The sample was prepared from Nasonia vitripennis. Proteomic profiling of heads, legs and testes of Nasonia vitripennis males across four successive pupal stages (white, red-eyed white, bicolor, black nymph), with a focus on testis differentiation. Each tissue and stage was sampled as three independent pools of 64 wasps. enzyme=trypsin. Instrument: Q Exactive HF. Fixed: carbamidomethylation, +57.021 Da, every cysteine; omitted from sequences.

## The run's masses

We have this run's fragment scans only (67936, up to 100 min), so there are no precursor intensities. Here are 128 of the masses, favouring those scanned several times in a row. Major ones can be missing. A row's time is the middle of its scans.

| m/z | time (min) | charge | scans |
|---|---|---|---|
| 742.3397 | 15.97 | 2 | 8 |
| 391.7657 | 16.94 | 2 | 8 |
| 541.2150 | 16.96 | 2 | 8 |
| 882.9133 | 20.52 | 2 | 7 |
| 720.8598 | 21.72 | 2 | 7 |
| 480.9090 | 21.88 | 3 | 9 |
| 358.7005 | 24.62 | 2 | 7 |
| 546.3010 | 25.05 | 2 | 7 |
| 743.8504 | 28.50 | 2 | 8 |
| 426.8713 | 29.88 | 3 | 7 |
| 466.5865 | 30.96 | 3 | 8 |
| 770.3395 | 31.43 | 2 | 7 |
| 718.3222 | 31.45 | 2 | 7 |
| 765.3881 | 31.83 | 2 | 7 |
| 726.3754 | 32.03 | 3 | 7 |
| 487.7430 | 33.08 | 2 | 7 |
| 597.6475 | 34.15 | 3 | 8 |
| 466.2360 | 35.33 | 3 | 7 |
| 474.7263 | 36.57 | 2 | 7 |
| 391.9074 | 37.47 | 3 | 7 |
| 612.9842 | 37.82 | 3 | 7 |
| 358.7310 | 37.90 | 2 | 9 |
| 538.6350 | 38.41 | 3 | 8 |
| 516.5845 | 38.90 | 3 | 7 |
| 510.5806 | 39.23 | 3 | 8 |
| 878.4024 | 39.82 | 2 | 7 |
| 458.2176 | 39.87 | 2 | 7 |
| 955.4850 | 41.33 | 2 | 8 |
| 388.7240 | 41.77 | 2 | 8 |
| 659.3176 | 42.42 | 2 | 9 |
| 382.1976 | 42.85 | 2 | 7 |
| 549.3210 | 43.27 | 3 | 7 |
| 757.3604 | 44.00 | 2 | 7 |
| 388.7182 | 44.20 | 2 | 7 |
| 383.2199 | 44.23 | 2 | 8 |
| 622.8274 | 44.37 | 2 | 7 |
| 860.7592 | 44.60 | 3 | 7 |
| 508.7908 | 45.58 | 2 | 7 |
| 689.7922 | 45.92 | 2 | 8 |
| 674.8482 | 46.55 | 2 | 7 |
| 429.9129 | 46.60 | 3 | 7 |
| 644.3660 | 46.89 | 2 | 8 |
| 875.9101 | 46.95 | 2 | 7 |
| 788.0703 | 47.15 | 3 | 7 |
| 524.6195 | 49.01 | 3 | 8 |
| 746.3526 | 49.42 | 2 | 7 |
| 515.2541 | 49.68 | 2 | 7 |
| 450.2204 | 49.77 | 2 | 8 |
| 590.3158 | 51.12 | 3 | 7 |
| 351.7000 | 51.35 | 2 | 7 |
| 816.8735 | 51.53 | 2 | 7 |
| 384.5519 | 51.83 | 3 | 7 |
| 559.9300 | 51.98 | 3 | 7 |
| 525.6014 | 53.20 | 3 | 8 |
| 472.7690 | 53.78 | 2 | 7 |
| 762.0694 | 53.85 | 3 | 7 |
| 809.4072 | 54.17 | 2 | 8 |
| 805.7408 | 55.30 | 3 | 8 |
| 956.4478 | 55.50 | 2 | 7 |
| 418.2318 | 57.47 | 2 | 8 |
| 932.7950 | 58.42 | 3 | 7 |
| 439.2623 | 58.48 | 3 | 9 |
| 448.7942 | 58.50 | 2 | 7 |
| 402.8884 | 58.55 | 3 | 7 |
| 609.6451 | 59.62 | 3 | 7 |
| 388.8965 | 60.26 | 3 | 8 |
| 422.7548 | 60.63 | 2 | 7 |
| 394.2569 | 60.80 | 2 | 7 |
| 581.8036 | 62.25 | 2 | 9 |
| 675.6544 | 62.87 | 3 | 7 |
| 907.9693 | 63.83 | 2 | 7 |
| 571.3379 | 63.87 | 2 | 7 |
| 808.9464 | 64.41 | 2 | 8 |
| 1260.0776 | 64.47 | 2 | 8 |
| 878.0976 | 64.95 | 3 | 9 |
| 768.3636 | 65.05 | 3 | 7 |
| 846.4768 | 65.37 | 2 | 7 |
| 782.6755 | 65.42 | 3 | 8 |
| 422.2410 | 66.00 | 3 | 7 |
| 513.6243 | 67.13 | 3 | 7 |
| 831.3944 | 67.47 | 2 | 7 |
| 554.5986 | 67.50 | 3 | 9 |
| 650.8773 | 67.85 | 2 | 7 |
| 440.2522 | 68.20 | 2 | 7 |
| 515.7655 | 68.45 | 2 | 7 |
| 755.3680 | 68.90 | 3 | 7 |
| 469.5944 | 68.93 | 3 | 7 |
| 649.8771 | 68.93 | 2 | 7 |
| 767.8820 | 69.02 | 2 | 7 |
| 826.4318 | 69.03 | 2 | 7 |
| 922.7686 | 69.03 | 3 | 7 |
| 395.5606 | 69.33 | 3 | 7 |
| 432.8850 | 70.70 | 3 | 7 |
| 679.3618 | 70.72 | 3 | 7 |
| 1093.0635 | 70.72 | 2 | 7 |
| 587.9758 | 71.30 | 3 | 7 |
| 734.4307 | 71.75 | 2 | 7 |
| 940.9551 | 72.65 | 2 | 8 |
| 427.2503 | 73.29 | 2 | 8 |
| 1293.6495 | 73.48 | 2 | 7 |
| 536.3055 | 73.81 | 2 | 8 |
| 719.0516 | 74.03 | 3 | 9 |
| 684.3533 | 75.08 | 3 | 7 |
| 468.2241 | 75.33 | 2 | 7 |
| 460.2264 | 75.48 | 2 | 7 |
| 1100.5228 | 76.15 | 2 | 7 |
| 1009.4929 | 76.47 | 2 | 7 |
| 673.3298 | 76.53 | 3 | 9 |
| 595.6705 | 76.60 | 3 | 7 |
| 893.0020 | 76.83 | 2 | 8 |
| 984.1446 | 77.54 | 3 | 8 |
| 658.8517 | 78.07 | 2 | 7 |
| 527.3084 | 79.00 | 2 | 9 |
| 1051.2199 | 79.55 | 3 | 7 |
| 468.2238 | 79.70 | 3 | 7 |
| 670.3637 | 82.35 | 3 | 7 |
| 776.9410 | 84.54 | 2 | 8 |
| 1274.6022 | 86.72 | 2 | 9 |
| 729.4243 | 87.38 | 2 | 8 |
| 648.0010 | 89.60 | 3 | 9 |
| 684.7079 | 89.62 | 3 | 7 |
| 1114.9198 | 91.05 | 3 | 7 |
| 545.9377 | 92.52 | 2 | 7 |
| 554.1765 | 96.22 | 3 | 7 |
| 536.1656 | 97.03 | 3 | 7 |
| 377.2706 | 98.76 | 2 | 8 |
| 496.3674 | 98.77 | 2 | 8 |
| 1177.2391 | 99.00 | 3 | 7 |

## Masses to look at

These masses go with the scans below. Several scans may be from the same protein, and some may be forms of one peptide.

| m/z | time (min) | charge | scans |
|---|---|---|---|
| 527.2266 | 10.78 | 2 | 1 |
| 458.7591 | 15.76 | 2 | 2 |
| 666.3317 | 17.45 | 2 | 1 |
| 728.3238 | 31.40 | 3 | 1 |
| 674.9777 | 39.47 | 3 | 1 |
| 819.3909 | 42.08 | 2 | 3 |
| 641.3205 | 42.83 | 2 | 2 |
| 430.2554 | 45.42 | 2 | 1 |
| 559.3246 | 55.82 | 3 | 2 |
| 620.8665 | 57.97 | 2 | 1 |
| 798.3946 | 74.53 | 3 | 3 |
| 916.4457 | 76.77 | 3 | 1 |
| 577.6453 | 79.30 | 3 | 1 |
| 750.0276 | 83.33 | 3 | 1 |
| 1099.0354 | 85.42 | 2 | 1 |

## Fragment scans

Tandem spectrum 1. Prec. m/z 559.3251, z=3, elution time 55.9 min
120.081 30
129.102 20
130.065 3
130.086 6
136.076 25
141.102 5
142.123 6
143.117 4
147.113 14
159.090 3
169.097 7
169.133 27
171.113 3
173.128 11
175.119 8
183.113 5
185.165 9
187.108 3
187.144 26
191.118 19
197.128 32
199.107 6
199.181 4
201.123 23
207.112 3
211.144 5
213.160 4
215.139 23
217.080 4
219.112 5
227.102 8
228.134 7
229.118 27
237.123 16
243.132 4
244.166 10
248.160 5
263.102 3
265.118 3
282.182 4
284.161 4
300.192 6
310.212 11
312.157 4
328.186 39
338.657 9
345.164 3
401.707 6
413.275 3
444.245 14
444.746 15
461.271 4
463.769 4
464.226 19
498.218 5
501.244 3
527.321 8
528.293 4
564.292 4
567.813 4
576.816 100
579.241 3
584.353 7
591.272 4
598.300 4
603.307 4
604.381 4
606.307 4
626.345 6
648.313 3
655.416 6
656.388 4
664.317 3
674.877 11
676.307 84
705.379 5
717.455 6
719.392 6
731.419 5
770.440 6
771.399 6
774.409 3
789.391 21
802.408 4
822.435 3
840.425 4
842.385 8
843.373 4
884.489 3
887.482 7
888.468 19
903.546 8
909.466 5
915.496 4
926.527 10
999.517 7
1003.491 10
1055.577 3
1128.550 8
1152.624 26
Proposed peptide: LTIPVPEGVDKPVSPK (prob. 99%)
Protein: 39S ribosomal protein L12, mitochondrial (A0A7M6UFM4)
Fragment matches: 147.113 -> y1+, 244.166 -> y2+, 527.321 -> y5+, 655.416 -> y6+, 770.440 -> y7+, 926.527 -> y9+, 463.769 -> y9++, 1055.577 -> y10+, 528.293 -> y10++, 1152.624 -> y11+, 576.816 -> y11++, 626.345 -> y12++, 674.877 -> y13++, 731.419 -> y14++, 215.139 -> b2+, 129.102 -> y1-H2O+, 130.086 -> y1-NH3+, 567.813 -> y11-H2O++, 197.128 -> b2-H2O+, 310.212 -> b3-H2O+, 187.144 -> a2+, 284.161 -> int(PVS), 498.218 -> int(PEGVD)

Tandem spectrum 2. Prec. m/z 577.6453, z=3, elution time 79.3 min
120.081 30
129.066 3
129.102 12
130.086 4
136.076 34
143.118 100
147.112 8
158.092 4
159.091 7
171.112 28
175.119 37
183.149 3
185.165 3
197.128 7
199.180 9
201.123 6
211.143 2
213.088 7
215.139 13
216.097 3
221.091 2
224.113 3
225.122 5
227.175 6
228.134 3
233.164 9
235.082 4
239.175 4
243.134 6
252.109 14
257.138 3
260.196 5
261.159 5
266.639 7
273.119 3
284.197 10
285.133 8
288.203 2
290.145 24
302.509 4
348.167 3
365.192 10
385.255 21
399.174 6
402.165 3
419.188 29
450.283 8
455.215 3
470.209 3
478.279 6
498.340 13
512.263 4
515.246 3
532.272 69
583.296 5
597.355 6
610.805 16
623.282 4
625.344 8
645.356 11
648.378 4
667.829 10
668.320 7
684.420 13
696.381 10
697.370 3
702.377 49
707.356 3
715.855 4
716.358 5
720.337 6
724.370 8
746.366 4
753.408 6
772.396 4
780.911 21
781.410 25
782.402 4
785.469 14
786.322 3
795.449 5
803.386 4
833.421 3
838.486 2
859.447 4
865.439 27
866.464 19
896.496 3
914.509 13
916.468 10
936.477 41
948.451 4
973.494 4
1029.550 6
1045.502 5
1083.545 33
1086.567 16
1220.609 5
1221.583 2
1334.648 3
Proposed peptide: GILLNHFAYGILEDR (prob. 99%)
Protein: Large ribosomal subunit protein mL39 (100115785, A0A7M7G869)
Fragment matches: 175.119 -> y1+, 290.145 -> y2+, 419.188 -> y3+, 532.272 -> y4+, 266.639 -> y4++, 645.356 -> y5+, 702.377 -> y6+, 865.439 -> y7+, 936.477 -> y8+, 1083.545 -> y9+, 1220.609 -> y10+, 610.805 -> y10++, 1334.648 -> y11+, 667.829 -> y11++, 724.370 -> y12++, 780.911 -> y13++, 171.112 -> b2+, 284.197 -> b3+, 648.378 -> b6+, 795.449 -> b7+, 1029.550 -> b9+, 1086.567 -> b10+, 158.092 -> y1-NH3+, 273.119 -> y2-NH3+, 402.165 -> y3-NH3+, 515.246 -> y4-NH3+, 715.855 -> y12-NH3++, 772.396 -> y13-NH3++, 143.118 -> a2+, 199.180 -> int(IL-CO), 215.139 -> int(LE-CO), 221.091 -> int(YG), 224.113 -> int(NH-CO), 225.122 -> int(LE-H2O), 227.175 -> int(IL), 228.134 -> int(LN), 243.134 -> int(LE), 252.109 -> int(NH), 257.138 -> int(HF-CO), 285.133 -> int(HF), 365.192 -> int(LNH), 399.174 -> int(NHF), 478.279 -> int(LLNH), 512.263 -> int(LNHF), 120.081 -> immonium F, 136.076 -> immonium Y, 716.358 -> y12-NH3++ isotope, 781.410 -> y13++ isotope

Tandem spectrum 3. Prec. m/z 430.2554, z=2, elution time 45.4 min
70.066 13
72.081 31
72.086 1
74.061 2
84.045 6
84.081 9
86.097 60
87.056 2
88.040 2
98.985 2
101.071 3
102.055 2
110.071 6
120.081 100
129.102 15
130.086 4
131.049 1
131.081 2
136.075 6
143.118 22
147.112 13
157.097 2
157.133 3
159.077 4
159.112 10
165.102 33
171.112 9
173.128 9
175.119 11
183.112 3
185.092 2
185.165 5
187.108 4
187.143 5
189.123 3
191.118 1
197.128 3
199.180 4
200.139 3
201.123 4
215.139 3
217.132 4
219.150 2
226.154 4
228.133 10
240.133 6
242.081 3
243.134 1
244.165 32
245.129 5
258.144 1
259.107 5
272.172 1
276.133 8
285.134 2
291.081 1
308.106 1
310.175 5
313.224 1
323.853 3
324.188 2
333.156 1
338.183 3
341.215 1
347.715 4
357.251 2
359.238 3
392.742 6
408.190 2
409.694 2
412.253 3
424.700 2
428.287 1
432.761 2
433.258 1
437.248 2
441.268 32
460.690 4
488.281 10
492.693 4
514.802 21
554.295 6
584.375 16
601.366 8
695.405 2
Proposed peptide: FQGVALPK (prob. 99%)
Protein: Large ribosomal subunit protein mL39 (100115785, A0A7M7G869)
Fragment matches: 147.112 -> y1+, 244.165 -> y2+, 357.251 -> y3+, 428.287 -> y4+, 584.375 -> y6+, 276.133 -> b2+, 333.156 -> b3+, 129.102 -> y1-H2O+, 130.086 -> y1-NH3+, 226.154 -> y2-H2O+, 695.405 -> y7-NH3+, 259.107 -> b2-NH3+, 143.118 -> int(VA-CO), 157.097 -> int(GV), 171.112 -> int(VA), 228.133 -> int(GVA), 341.215 -> int(GVAL), 70.066 -> immonium P, 72.081 -> immonium V, 84.045 -> immonium Q-NH3, 84.081 -> immonium K-NH3, 86.097 -> immonium L/I, 101.071 -> immonium Q, 120.081 -> immonium F

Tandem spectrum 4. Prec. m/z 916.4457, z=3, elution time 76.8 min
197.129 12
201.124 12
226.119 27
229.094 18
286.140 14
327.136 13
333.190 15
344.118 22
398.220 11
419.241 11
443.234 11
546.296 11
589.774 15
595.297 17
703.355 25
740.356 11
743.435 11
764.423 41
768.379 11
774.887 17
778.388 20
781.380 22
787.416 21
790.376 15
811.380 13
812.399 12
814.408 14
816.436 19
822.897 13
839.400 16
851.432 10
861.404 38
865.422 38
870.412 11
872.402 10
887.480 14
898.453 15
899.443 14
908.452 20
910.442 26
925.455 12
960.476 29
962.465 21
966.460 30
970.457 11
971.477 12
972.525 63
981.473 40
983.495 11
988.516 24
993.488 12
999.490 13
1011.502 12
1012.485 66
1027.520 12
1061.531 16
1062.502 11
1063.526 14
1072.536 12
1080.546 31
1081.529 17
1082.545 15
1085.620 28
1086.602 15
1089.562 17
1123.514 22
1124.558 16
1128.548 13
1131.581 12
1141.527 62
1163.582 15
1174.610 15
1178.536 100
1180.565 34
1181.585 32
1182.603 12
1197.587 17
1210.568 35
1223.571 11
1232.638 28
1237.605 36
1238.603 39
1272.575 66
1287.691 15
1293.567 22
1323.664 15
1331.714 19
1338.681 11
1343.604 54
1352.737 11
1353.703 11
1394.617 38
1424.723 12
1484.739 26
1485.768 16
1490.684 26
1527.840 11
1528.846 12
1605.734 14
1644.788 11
Proposed peptide: YYLYHALSWPQLSYVAEDEKNR with an M+2 precursor (prob. 80%); alternatively YYLYHALSWPQ(+0.98)LSYVAEDEKNR with an M+1 precursor (prob. 10%)
Either deamidation, or the instrument picked a heavier isotope.
Protein: N-terminal amino-acid N(alpha)-acetyltransferase NatA (A0A7M7QN92)
Fragment matches, assuming the first: 546.296 -> y4+, 790.376 -> y6+, 861.404 -> y7+, 960.476 -> y8+, 1210.568 -> y10+, 1323.664 -> y11+, 774.887 -> y13++, 327.136 -> b2+, 811.380 -> b6+, 1011.502 -> b8+, 1197.587 -> b9+, 768.379 -> b12++, 1063.526 -> y18-NH3++, 993.488 -> b8-H2O+, 983.495 -> a8+

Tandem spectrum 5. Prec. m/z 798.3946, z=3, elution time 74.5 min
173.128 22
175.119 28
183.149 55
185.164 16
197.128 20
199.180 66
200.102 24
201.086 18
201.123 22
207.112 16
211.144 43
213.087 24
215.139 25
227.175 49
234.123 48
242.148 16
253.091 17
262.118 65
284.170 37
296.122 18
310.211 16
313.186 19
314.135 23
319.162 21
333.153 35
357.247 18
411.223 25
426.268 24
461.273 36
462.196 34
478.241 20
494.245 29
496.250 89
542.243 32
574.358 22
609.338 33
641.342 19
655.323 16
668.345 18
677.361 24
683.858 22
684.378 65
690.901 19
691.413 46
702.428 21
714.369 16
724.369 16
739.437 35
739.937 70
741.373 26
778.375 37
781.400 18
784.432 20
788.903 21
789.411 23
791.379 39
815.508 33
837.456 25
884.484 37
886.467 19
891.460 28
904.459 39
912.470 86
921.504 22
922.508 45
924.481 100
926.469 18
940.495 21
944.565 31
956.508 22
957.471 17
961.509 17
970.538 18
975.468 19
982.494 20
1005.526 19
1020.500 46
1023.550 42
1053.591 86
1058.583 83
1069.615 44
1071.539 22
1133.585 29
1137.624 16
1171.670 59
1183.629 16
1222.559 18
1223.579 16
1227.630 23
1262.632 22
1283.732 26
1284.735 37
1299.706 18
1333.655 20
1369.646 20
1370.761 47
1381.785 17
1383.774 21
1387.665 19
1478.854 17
Proposed peptide: KM(+15.99)FAPEALTCGFVSEVLPDHK with an M+1 precursor (prob. 99%)
Protein: Delta(3,5)-Delta(2,4)-dienoyl-CoA isomerase, mitochondrial (A0A7M7QM24)
Fragment matches: 284.170 -> y2+, 200.102 -> y3++, 496.250 -> y4+, 609.338 -> y5+, 837.456 -> y7+, 924.481 -> y8+, 1023.550 -> y9+, 1227.630 -> y11+, 1387.665 -> y12+, 494.245 -> b4+, 791.379 -> b7+, 904.459 -> b8+, 1005.526 -> b9+, 1222.559 -> b11+, 1369.646 -> b12+, 778.375 -> b14++, 478.241 -> y4-H2O+

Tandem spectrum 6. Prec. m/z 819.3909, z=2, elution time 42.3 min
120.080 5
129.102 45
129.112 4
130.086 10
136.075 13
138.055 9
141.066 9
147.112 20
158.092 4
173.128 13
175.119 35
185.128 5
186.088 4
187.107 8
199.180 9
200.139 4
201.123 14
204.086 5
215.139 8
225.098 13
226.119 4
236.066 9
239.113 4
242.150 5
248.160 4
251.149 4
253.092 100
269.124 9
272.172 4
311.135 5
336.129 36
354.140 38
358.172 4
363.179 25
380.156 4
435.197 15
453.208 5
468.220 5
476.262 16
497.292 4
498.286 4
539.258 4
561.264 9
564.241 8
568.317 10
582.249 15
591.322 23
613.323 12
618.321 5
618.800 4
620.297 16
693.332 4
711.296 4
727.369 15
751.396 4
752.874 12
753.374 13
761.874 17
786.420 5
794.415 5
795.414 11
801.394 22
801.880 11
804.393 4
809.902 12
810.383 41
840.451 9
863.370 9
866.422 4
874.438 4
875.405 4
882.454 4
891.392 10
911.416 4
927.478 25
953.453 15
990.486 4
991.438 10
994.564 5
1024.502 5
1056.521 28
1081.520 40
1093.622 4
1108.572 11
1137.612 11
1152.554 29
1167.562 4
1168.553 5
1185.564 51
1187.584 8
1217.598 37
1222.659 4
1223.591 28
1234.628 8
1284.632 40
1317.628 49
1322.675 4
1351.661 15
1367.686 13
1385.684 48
Proposed peptide: DHTVEESLNHIGMR (prob. 99%)
Protein: Delta(3,5)-Delta(2,4)-dienoyl-CoA isomerase, mitochondrial (A0A7M7QM24)
Fragment matches: 175.119 -> y1+, 363.179 -> y3+, 476.262 -> y4+, 613.323 -> y5+, 727.369 -> y6+, 840.451 -> y7+, 927.478 -> y8+, 1056.521 -> y9+, 1185.564 -> y10+, 1284.632 -> y11+, 1385.684 -> y12+, 761.874 -> y13++, 253.092 -> b2+, 354.140 -> b3+, 453.208 -> b4+, 582.249 -> b5+, 711.296 -> b6+, 911.416 -> b8+, 158.092 -> y1-NH3+, 1167.562 -> y10-H2O+, 1367.686 -> y12-H2O+, 752.874 -> y13-H2O++, 336.129 -> b3-H2O+, 435.197 -> b4-H2O+, 564.241 -> b5-H2O+, 225.098 -> a2+, 810.383 -> prec-H2O++, 173.128 -> int(TV-CO), 201.123 -> int(TV), 239.113 -> int(HT), 251.149 -> int(HI), 129.112 -> immonium R, 753.374 -> y13-H2O++ isotope
Probably co-isolated: GTQGAAAGASDQFDITK (2+), giving 147.112 -> y1+, 248.160 -> y2+, 751.396 -> y6+, 866.422 -> y7+, 953.453 -> y8+, 1081.520 -> y10+, 1152.554 -> y11+, 1223.591 -> y12+

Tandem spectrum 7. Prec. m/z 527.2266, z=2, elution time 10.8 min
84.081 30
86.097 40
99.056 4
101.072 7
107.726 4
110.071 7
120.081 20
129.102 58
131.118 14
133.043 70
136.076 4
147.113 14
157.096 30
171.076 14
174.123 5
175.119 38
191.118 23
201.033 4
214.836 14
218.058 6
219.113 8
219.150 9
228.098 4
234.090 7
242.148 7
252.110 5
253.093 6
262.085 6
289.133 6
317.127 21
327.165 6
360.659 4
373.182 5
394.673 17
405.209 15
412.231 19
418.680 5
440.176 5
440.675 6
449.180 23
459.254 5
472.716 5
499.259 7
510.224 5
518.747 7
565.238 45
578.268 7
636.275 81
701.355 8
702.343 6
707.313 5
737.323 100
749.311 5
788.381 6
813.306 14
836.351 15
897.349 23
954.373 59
Proposed peptide: VGCTACTER (prob. 99%)
Protein: Ubiquitin carboxyl-terminal hydrolase (100123526, A0A7M7LMN9)
Fragment matches: 175.119 -> y1+, 405.209 -> y3+, 565.238 -> y4+, 636.275 -> y5+, 737.323 -> y6+, 897.349 -> y7+, 449.180 -> y7++, 954.373 -> y8+, 157.096 -> b2+, 317.127 -> b3+, 440.176 -> y7-H2O++, 129.102 -> a2+, 289.133 -> a3+, 218.058 -> int(GC), 234.090 -> int(CT-CO), 262.085 -> int(CT), 133.043 -> immonium C(cam)

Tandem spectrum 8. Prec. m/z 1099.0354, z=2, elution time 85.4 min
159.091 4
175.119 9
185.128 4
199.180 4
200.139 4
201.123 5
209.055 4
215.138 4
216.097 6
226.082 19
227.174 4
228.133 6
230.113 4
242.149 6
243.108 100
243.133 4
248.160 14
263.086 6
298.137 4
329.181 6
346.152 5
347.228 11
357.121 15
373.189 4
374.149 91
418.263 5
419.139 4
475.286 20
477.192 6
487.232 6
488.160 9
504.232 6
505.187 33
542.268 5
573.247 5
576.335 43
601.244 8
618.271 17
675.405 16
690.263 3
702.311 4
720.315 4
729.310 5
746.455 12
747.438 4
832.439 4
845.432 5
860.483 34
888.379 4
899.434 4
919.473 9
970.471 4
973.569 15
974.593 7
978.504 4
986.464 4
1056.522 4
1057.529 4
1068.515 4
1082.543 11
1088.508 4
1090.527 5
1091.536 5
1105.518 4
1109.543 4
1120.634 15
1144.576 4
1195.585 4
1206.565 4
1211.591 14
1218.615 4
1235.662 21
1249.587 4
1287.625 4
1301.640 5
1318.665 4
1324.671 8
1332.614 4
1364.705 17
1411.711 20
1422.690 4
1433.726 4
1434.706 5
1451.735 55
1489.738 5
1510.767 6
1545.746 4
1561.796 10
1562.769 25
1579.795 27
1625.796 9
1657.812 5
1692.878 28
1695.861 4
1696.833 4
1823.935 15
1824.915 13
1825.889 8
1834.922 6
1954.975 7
Proposed peptide: NQMMLQSEDFINAVTGAVTK (prob. 99%)
Protein: Delta(3,5)-Delta(2,4)-dienoyl-CoA isomerase, mitochondrial (A0A7M7QM24)
Fragment matches: 248.160 -> y2+, 347.228 -> y3+, 418.263 -> y4+, 475.286 -> y5+, 576.335 -> y6+, 675.405 -> y7+, 860.483 -> y9+, 973.569 -> y10+, 1120.634 -> y11+, 1235.662 -> y12+, 1364.705 -> y13+, 1451.735 -> y14+, 1579.795 -> y15+, 1692.878 -> y16+, 1823.935 -> y17+, 1954.975 -> y18+, 243.108 -> b2+, 374.149 -> b3+, 505.187 -> b4+, 618.271 -> b5+, 1433.726 -> y14-H2O+, 1434.706 -> y14-NH3+, 1561.796 -> y15-H2O+, 1562.769 -> y15-NH3+, 226.082 -> b2-NH3+, 357.121 -> b3-NH3+, 488.160 -> b4-NH3+, 601.244 -> b5-NH3+, 729.310 -> b6-NH3+, 346.152 -> a3+, 477.192 -> a4+, 1090.527 -> prec-NH3++, 200.139 -> int(IN-CO), 201.123 -> int(VT), 216.097 -> int(QS), 228.133 -> int(IN), 230.113 -> int(TGA), 242.149 -> int(LQ), 263.086 -> int(MM), 329.181 -> int(LQS), 373.189 -> int(MLQ), 504.232 -> int(QMML)

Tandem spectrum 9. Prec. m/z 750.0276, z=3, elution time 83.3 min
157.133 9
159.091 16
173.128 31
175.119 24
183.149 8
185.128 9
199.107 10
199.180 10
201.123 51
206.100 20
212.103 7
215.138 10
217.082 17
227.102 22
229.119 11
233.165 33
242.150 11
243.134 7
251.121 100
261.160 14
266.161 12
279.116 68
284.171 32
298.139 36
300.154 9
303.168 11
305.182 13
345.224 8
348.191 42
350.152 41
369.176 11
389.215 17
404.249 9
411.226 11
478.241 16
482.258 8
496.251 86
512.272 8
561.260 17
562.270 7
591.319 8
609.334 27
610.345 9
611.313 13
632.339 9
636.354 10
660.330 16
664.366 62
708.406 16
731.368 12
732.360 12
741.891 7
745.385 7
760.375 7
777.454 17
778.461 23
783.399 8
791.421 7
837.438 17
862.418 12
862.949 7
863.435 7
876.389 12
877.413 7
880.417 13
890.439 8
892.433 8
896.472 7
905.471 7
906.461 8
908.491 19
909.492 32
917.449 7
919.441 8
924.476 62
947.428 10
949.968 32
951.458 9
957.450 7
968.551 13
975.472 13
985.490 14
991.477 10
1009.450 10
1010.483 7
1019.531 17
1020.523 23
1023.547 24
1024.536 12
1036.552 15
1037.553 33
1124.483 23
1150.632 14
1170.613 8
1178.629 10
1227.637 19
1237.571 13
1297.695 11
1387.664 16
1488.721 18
Proposed peptide: MFAPEALTCGFVSEVLPDHK (prob. 99%)
Protein: Delta(3,5)-Delta(2,4)-dienoyl-CoA isomerase, mitochondrial (A0A7M7QM24)
Fragment matches: 284.171 -> y2+, 496.251 -> y4+, 609.334 -> y5+, 708.406 -> y6+, 837.438 -> y7+, 924.476 -> y8+, 1023.547 -> y9+, 512.272 -> y9++, 1170.613 -> y10+, 1227.637 -> y11+, 1387.664 -> y12+, 1488.721 -> y13+, 949.968 -> y17++, 985.490 -> y18++, 279.116 -> b2+, 350.152 -> b3+, 760.375 -> b7+, 266.161 -> y2-H2O+, 478.241 -> y4-H2O+, 591.319 -> y5-H2O+, 906.461 -> y8-H2O+, 892.433 -> y16-H2O++, 251.121 -> a2+, 298.139 -> int(APE), 369.176 -> int(APEA), 411.226 -> int(PEAL)
Probably co-isolated: AINEALNGLLIDEEDYQGLR (3+), giving 175.119 -> y1+, 185.128 -> b2+, 345.224 -> y3+, 783.399 -> b8+, 880.417 -> y7+, 1009.450 -> y8+, 1124.483 -> y9+, 1237.571 -> y10+

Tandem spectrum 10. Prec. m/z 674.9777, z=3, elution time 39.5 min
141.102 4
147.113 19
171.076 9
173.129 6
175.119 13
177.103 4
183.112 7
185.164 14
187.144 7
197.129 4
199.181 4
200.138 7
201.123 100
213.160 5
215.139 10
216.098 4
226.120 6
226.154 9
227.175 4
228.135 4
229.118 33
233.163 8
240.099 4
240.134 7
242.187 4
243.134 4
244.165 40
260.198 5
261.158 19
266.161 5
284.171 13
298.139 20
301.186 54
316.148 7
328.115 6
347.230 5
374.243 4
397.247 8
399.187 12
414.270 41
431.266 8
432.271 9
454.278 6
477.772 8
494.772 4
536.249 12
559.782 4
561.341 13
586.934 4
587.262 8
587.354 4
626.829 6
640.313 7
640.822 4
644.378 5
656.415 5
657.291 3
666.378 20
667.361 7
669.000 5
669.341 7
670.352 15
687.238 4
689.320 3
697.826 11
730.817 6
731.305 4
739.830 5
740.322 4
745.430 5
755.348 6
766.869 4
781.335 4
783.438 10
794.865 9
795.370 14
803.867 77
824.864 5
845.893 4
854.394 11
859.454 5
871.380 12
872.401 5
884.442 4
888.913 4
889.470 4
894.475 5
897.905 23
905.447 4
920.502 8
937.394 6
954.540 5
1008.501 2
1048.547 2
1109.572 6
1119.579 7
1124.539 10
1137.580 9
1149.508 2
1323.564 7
Proposed peptide: DLSTPDDCAQHISEGIHK (prob. 99%)
Protein: Large ribosomal subunit protein mL39 (100115785, A0A7M7G869)
Fragment matches: 147.113 -> y1+, 284.171 -> y2+, 454.278 -> y4+, 670.352 -> y6+, 783.438 -> y7+, 920.502 -> y8+, 1048.547 -> y9+, 1119.579 -> y10+, 640.313 -> y11++, 697.826 -> y12++, 755.348 -> y13++, 803.867 -> y14++, 854.394 -> y15++, 897.905 -> y16++, 229.118 -> b2+, 316.148 -> b3+, 266.161 -> y2-H2O+, 689.320 -> y12-NH3++, 794.865 -> y14-H2O++, 888.913 -> y16-H2O++, 298.139 -> b3-H2O+, 399.187 -> b4-H2O+, 201.123 -> a2+, 328.115 -> int(PDD), 687.238 -> int(PDDCAQ), 795.370 -> y14-H2O++ isotope

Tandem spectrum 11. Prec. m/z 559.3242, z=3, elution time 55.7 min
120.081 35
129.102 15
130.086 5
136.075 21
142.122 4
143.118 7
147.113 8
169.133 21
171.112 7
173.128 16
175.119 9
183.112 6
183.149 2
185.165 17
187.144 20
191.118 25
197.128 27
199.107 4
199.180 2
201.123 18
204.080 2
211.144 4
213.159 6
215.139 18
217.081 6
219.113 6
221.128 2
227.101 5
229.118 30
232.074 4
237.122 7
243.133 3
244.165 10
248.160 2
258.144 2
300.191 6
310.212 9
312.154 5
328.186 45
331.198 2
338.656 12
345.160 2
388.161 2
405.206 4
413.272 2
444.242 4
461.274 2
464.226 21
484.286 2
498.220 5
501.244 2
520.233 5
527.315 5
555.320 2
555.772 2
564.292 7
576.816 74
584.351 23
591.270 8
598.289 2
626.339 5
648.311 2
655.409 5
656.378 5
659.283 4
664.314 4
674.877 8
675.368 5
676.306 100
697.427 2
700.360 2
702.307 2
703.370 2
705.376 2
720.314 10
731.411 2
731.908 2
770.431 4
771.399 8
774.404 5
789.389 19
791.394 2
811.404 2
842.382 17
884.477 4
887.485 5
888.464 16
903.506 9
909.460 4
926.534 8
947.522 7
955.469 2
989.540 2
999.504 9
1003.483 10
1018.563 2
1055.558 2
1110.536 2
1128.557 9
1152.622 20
The same precursor as scan 1 and at about the same time. The peaks in common include that scan's y7+, y9+, y10+, y11+, y11++, y12++, y13++ and y14++.
Proposed peptide: LTIPVPEGVDKPVSPK (prob. 99%)
Protein: 39S ribosomal protein L12, mitochondrial (A0A7M6UFM4)
Fragment matches: 147.113 -> y1+, 244.165 -> y2+, 331.198 -> y3+, 527.315 -> y5+, 655.409 -> y6+, 770.431 -> y7+, 926.534 -> y9+, 1055.558 -> y10+, 1152.622 -> y11+, 576.816 -> y11++, 626.339 -> y12++, 674.877 -> y13++, 731.411 -> y14++, 215.139 -> b2+, 129.102 -> y1-H2O+, 130.086 -> y1-NH3+, 197.128 -> b2-H2O+, 310.212 -> b3-H2O+, 187.144 -> a2+, 498.220 -> int(PEGVD), 731.908 -> y14++ isotope
Probably co-isolated: VASYIPQLAR (2+), giving 171.112 -> b2+, 175.119 -> y1+, 258.144 -> b3+, 584.351 -> y5+, 947.522 -> y8+, 1018.563 -> y9+

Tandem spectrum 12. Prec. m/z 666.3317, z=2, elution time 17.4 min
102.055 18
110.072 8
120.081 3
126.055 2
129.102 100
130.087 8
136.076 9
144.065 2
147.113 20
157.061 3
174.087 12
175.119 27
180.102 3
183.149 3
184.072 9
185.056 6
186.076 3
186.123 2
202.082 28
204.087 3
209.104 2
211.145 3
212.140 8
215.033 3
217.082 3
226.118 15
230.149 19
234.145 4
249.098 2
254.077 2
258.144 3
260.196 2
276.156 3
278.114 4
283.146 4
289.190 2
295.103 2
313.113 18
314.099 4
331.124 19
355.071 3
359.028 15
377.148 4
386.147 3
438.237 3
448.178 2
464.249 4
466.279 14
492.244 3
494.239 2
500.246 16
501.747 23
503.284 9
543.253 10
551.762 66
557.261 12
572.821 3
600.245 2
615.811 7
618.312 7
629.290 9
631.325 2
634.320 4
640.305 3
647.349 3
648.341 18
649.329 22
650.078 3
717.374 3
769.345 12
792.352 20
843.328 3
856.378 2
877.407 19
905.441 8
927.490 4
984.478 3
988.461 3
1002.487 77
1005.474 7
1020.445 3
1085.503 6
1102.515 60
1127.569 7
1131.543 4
Proposed peptide: TKPQCVDENLK (prob. 99%)
Protein: Ubiquitin carboxyl-terminal hydrolase (100123526, A0A7M7LMN9)
Fragment matches: 147.113 -> y1+, 260.196 -> y2+, 503.284 -> y4+, 618.312 -> y5+, 717.374 -> y6+, 877.407 -> y7+, 1005.474 -> y8+, 1102.515 -> y9+, 551.762 -> y9++, 615.811 -> y10++, 230.149 -> b2+, 129.102 -> y1-H2O+, 130.087 -> y1-NH3+, 494.239 -> y8-H2O++, 1085.503 -> y9-NH3+, 543.253 -> y9-NH3++, 212.140 -> b2-H2O+, 438.237 -> b4-NH3+, 386.147 -> int(PQC), 600.245 -> int(PQCVD), 102.055 -> immonium E
Probably co-isolated: NSEPLYEHESK (2+), giving 202.082 -> b2+, 234.145 -> y2+, 331.124 -> b3+, 500.246 -> y4+, 629.290 -> y5+, 792.352 -> y6+, 905.441 -> y7+, 1002.487 -> y8+

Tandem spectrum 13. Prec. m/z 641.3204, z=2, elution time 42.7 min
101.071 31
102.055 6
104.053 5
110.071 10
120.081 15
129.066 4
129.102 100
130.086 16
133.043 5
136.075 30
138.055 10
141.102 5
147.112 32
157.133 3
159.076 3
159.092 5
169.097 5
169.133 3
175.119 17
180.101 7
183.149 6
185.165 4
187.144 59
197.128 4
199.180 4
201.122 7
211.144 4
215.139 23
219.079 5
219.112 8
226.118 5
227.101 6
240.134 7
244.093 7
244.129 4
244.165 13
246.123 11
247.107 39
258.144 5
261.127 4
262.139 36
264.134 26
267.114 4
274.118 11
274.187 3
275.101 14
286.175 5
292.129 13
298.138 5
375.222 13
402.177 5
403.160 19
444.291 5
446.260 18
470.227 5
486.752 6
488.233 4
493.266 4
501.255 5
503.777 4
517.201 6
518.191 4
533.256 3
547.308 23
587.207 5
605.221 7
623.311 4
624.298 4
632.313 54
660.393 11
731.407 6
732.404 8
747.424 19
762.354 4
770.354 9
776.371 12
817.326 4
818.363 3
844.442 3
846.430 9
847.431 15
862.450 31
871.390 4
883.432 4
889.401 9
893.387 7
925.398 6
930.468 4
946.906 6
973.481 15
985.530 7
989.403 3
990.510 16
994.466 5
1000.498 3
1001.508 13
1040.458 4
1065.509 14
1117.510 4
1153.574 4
Proposed peptide: QYQDSLTAIDK (prob. 99%)
Protein: Delta(3,5)-Delta(2,4)-dienoyl-CoA isomerase, mitochondrial (A0A7M7QM24)
Fragment matches: 147.112 -> y1+, 262.139 -> y2+, 375.222 -> y3+, 446.260 -> y4+, 547.308 -> y5+, 660.393 -> y6+, 747.424 -> y7+, 862.450 -> y8+, 990.510 -> y9+, 1153.574 -> y10+, 292.129 -> b2+, 129.102 -> y1-H2O+, 130.086 -> y1-NH3+, 244.129 -> y2-H2O+, 844.442 -> y8-H2O+, 973.481 -> y9-NH3+, 486.752 -> y9-H2O++, 274.118 -> b2-H2O+, 275.101 -> b2-NH3+, 402.177 -> b3-H2O+, 403.160 -> b3-NH3+, 517.201 -> b4-H2O+, 518.191 -> b4-NH3+, 605.221 -> b5-NH3+, 818.363 -> b7-H2O+, 889.401 -> b8-H2O+, 1117.510 -> b10-H2O+, 101.071 -> a1+, 264.134 -> a2+, 632.313 -> prec-H2O++, 187.144 -> int(LT-CO), 197.128 -> int(LT-H2O), 201.122 -> int(SL), 215.139 -> int(LT), 244.093 -> int(QD), 286.175 -> int(LTA), 136.075 -> immonium Y

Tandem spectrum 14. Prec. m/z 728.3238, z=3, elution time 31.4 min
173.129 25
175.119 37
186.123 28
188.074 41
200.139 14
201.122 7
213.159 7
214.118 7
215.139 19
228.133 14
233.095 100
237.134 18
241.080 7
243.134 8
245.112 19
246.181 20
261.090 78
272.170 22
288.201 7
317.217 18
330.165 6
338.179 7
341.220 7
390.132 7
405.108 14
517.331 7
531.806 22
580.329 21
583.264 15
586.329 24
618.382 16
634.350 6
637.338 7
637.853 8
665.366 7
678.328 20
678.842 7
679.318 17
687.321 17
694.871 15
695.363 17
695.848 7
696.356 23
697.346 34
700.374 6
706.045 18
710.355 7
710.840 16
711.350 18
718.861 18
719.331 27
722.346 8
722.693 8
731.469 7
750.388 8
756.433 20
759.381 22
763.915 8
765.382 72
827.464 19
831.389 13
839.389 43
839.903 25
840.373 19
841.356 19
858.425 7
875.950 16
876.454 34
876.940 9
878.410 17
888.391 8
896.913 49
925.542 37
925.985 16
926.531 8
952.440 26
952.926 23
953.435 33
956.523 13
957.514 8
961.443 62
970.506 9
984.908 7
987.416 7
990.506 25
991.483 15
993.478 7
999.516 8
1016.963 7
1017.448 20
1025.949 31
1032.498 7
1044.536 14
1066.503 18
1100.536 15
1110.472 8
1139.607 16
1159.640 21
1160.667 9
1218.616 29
Proposed peptide: MEEDCEDNPHGHITSLAVK with an M+1 precursor (prob. 99%)
Protein: N-terminal amino-acid N(alpha)-acetyltransferase NatA (A0A7M7QN92)
Fragment matches: 246.181 -> y2+, 317.217 -> y3+, 517.331 -> y5+, 618.382 -> y6+, 731.469 -> y7+, 925.542 -> y9+, 531.806 -> y10++, 1159.640 -> y11+, 580.329 -> y11++, 694.871 -> y13++, 759.381 -> y14++, 839.389 -> y15++, 896.913 -> y16++, 961.443 -> y17++, 1025.949 -> y18++, 261.090 -> b2+, 390.132 -> b3+, 750.388 -> y14-H2O++, 888.391 -> y16-NH3++, 952.440 -> y17-H2O++, 952.926 -> y17-NH3++, 1016.963 -> y18-H2O++, 1017.448 -> y18-NH3++, 233.095 -> a2+, 405.108 -> int(EDC), 953.435 -> y17-NH3++ isotope

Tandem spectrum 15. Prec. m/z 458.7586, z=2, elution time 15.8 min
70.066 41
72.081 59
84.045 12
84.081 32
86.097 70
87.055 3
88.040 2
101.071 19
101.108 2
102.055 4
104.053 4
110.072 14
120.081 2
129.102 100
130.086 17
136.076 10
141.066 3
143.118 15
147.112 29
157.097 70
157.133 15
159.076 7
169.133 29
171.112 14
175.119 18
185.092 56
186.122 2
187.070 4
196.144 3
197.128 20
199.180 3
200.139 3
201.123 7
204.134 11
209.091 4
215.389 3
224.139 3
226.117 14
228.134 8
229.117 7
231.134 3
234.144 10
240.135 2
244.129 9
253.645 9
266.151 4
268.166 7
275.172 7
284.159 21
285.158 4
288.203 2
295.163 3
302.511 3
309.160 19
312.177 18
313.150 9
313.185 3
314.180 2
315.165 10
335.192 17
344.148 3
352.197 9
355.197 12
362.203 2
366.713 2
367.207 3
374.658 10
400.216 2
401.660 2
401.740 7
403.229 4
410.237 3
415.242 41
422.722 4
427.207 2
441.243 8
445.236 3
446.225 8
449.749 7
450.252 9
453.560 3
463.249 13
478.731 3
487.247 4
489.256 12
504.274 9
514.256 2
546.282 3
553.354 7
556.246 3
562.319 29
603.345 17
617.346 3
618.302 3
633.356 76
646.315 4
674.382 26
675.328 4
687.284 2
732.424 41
Proposed peptide: SPVAVQTSK (prob. 99%)
Protein: Delta(3,5)-Delta(2,4)-dienoyl-CoA isomerase, mitochondrial (A0A7M7QM24)
Fragment matches: 147.112 -> y1+, 234.144 -> y2+, 335.192 -> y3+, 463.249 -> y4+, 562.319 -> y5+, 633.356 -> y6+, 732.424 -> y7+, 366.713 -> y7++, 415.242 -> y8++, 185.092 -> b2+, 284.159 -> b3+, 355.197 -> b4+, 129.102 -> y1-H2O+, 130.086 -> y1-NH3+, 445.236 -> y4-H2O+, 446.225 -> y4-NH3+, 266.151 -> b3-H2O+, 157.097 -> a2+, 449.749 -> prec-H2O++, 143.118 -> int(VA-CO), 169.133 -> int(PV-CO), 171.112 -> int(VA), 197.128 -> int(PV), 200.139 -> int(VQ-CO), 228.134 -> int(VQ), 268.166 -> int(PVA), 400.216 -> int(AVQT), 70.066 -> immonium P, 72.081 -> immonium V, 84.045 -> immonium Q-NH3, 84.081 -> immonium K-NH3, 101.071 -> immonium Q, 101.108 -> immonium K

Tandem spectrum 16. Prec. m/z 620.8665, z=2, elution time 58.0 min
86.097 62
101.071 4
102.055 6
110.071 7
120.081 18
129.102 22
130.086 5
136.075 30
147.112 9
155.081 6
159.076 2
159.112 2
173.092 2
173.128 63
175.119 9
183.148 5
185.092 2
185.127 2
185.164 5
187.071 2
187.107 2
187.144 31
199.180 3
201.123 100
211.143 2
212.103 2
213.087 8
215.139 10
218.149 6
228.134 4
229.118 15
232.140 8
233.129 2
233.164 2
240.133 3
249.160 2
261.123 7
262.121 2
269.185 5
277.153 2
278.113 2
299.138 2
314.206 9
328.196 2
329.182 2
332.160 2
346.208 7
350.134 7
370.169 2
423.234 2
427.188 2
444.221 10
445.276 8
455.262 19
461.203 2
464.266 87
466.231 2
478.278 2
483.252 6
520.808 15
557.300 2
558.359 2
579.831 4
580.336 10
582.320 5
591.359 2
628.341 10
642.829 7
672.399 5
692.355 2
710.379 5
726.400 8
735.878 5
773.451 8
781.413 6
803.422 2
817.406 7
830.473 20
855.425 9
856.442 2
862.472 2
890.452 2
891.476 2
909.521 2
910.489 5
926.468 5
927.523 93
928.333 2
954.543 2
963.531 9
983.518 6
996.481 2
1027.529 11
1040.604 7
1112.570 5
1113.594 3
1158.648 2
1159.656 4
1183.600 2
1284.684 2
Proposed peptide: SILPGTNLVQAK (prob. 99%)
Protein: 39S ribosomal protein L12, mitochondrial (A0A7M6UFM4)
Fragment matches: 147.112 -> y1+, 218.149 -> y2+, 346.208 -> y3+, 445.276 -> y4+, 558.359 -> y5+, 672.399 -> y6+, 773.451 -> y7+, 830.473 -> y8+, 927.523 -> y9+, 464.266 -> y9++, 1040.604 -> y10+, 520.808 -> y10++, 201.123 -> b2+, 314.206 -> b3+, 129.102 -> y1-H2O+, 130.086 -> y1-NH3+, 328.196 -> y3-H2O+, 329.182 -> y3-NH3+, 909.521 -> y9-H2O+, 910.489 -> y9-NH3+, 455.262 -> y9-H2O++, 173.128 -> a2+, 155.081 -> int(PG), 159.076 -> int(GT), 183.148 -> int(LP-CO), 211.143 -> int(LP), 228.134 -> int(NL), 370.169 -> int(PGTN), 483.252 -> int(PGTNL), 582.320 -> int(PGTNLV), 86.097 -> immonium L/I, 101.071 -> immonium Q

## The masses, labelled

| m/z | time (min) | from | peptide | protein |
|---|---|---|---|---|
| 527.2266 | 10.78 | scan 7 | VGCTACTER | Ubiquitin carboxyl-terminal hydrolase (A0A7M7LMN9) |
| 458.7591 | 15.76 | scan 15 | SPVAVQTSK | Delta(3,5)-Delta(2,4)-dienoyl-CoA isomerase, mitochondrial (A0A7M7QM24) |
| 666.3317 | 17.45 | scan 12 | TKPQCVDENLK | Ubiquitin carboxyl-terminal hydrolase (A0A7M7LMN9) |
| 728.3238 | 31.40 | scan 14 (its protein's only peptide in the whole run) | MEEDCEDNPHGHITSLAVK with an M+1 precursor | N-terminal amino-acid N(alpha)-acetyltransferase NatA (A0A7M7QN92) (rests on one peptide) |
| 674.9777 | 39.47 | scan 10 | DLSTPDDCAQHISEGIHK | Large ribosomal subunit protein mL39 (A0A7M7G869) |
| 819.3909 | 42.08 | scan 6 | DHTVEESLNHIGMR | Delta(3,5)-Delta(2,4)-dienoyl-CoA isomerase, mitochondrial (A0A7M7QM24) |
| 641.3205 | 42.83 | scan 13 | QYQDSLTAIDK | Delta(3,5)-Delta(2,4)-dienoyl-CoA isomerase, mitochondrial (A0A7M7QM24) |
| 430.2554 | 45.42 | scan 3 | FQGVALPK | Large ribosomal subunit protein mL39 (A0A7M7G869) |
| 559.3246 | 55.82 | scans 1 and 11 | LTIPVPEGVDKPVSPK | 39S ribosomal protein L12, mitochondrial (A0A7M6UFM4) |
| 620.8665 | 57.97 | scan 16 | SILPGTNLVQAK | 39S ribosomal protein L12, mitochondrial (A0A7M6UFM4) |
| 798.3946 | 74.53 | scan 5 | KM(+15.99)FAPEALTCGFVSEVLPDHK with an M+1 precursor | Delta(3,5)-Delta(2,4)-dienoyl-CoA isomerase, mitochondrial (A0A7M7QM24) |
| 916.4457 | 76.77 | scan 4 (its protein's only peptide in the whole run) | YYLYHALSWPQLSYVAEDEKNR with an M+2 precursor (uncertain) | N-terminal amino-acid N(alpha)-acetyltransferase NatA (A0A7M7QN92) (rests on one peptide) |
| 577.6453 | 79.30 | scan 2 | GILLNHFAYGILEDR | Large ribosomal subunit protein mL39 (A0A7M7G869) |
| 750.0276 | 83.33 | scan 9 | MFAPEALTCGFVSEVLPDHK | Delta(3,5)-Delta(2,4)-dienoyl-CoA isomerase, mitochondrial (A0A7M7QM24) |
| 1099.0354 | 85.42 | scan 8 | NQMMLQSEDFINAVTGAVTK | Delta(3,5)-Delta(2,4)-dienoyl-CoA isomerase, mitochondrial (A0A7M7QM24) |

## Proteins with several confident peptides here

- Scans 1, 11 and 16: 2 peptides of 39S ribosomal protein L12, mitochondrial (A0A7M6UFM4). These scans cover residues 38-53 and 134-145 of its 181 residues.
- Scans 2, 3 and 10: 3 peptides of Large ribosomal subunit protein mL39 (100115785, A0A7M7G869). These scans cover residues 78-95 and 289-311 of its 339 residues.
- Scans 4 and 14: 2 peptides of N-terminal amino-acid N(alpha)-acetyltransferase NatA (A0A7M7QN92). These scans cover residues 54-75 and 84-102 of its 205 residues.
- Scans 5, 6, 8, 9, 13 and 15: 6 peptides of Delta(3,5)-Delta(2,4)-dienoyl-CoA isomerase, mitochondrial (A0A7M7QM24). These scans cover residues 150-160, 233-253, 270-278 and 286-319 of its 328 residues.
- Scans 7 and 12: 2 peptides of Ubiquitin carboxyl-terminal hydrolase (100123526, A0A7M7LMN9). These scans cover residues 336-346 and 732-740 of its 917 residues.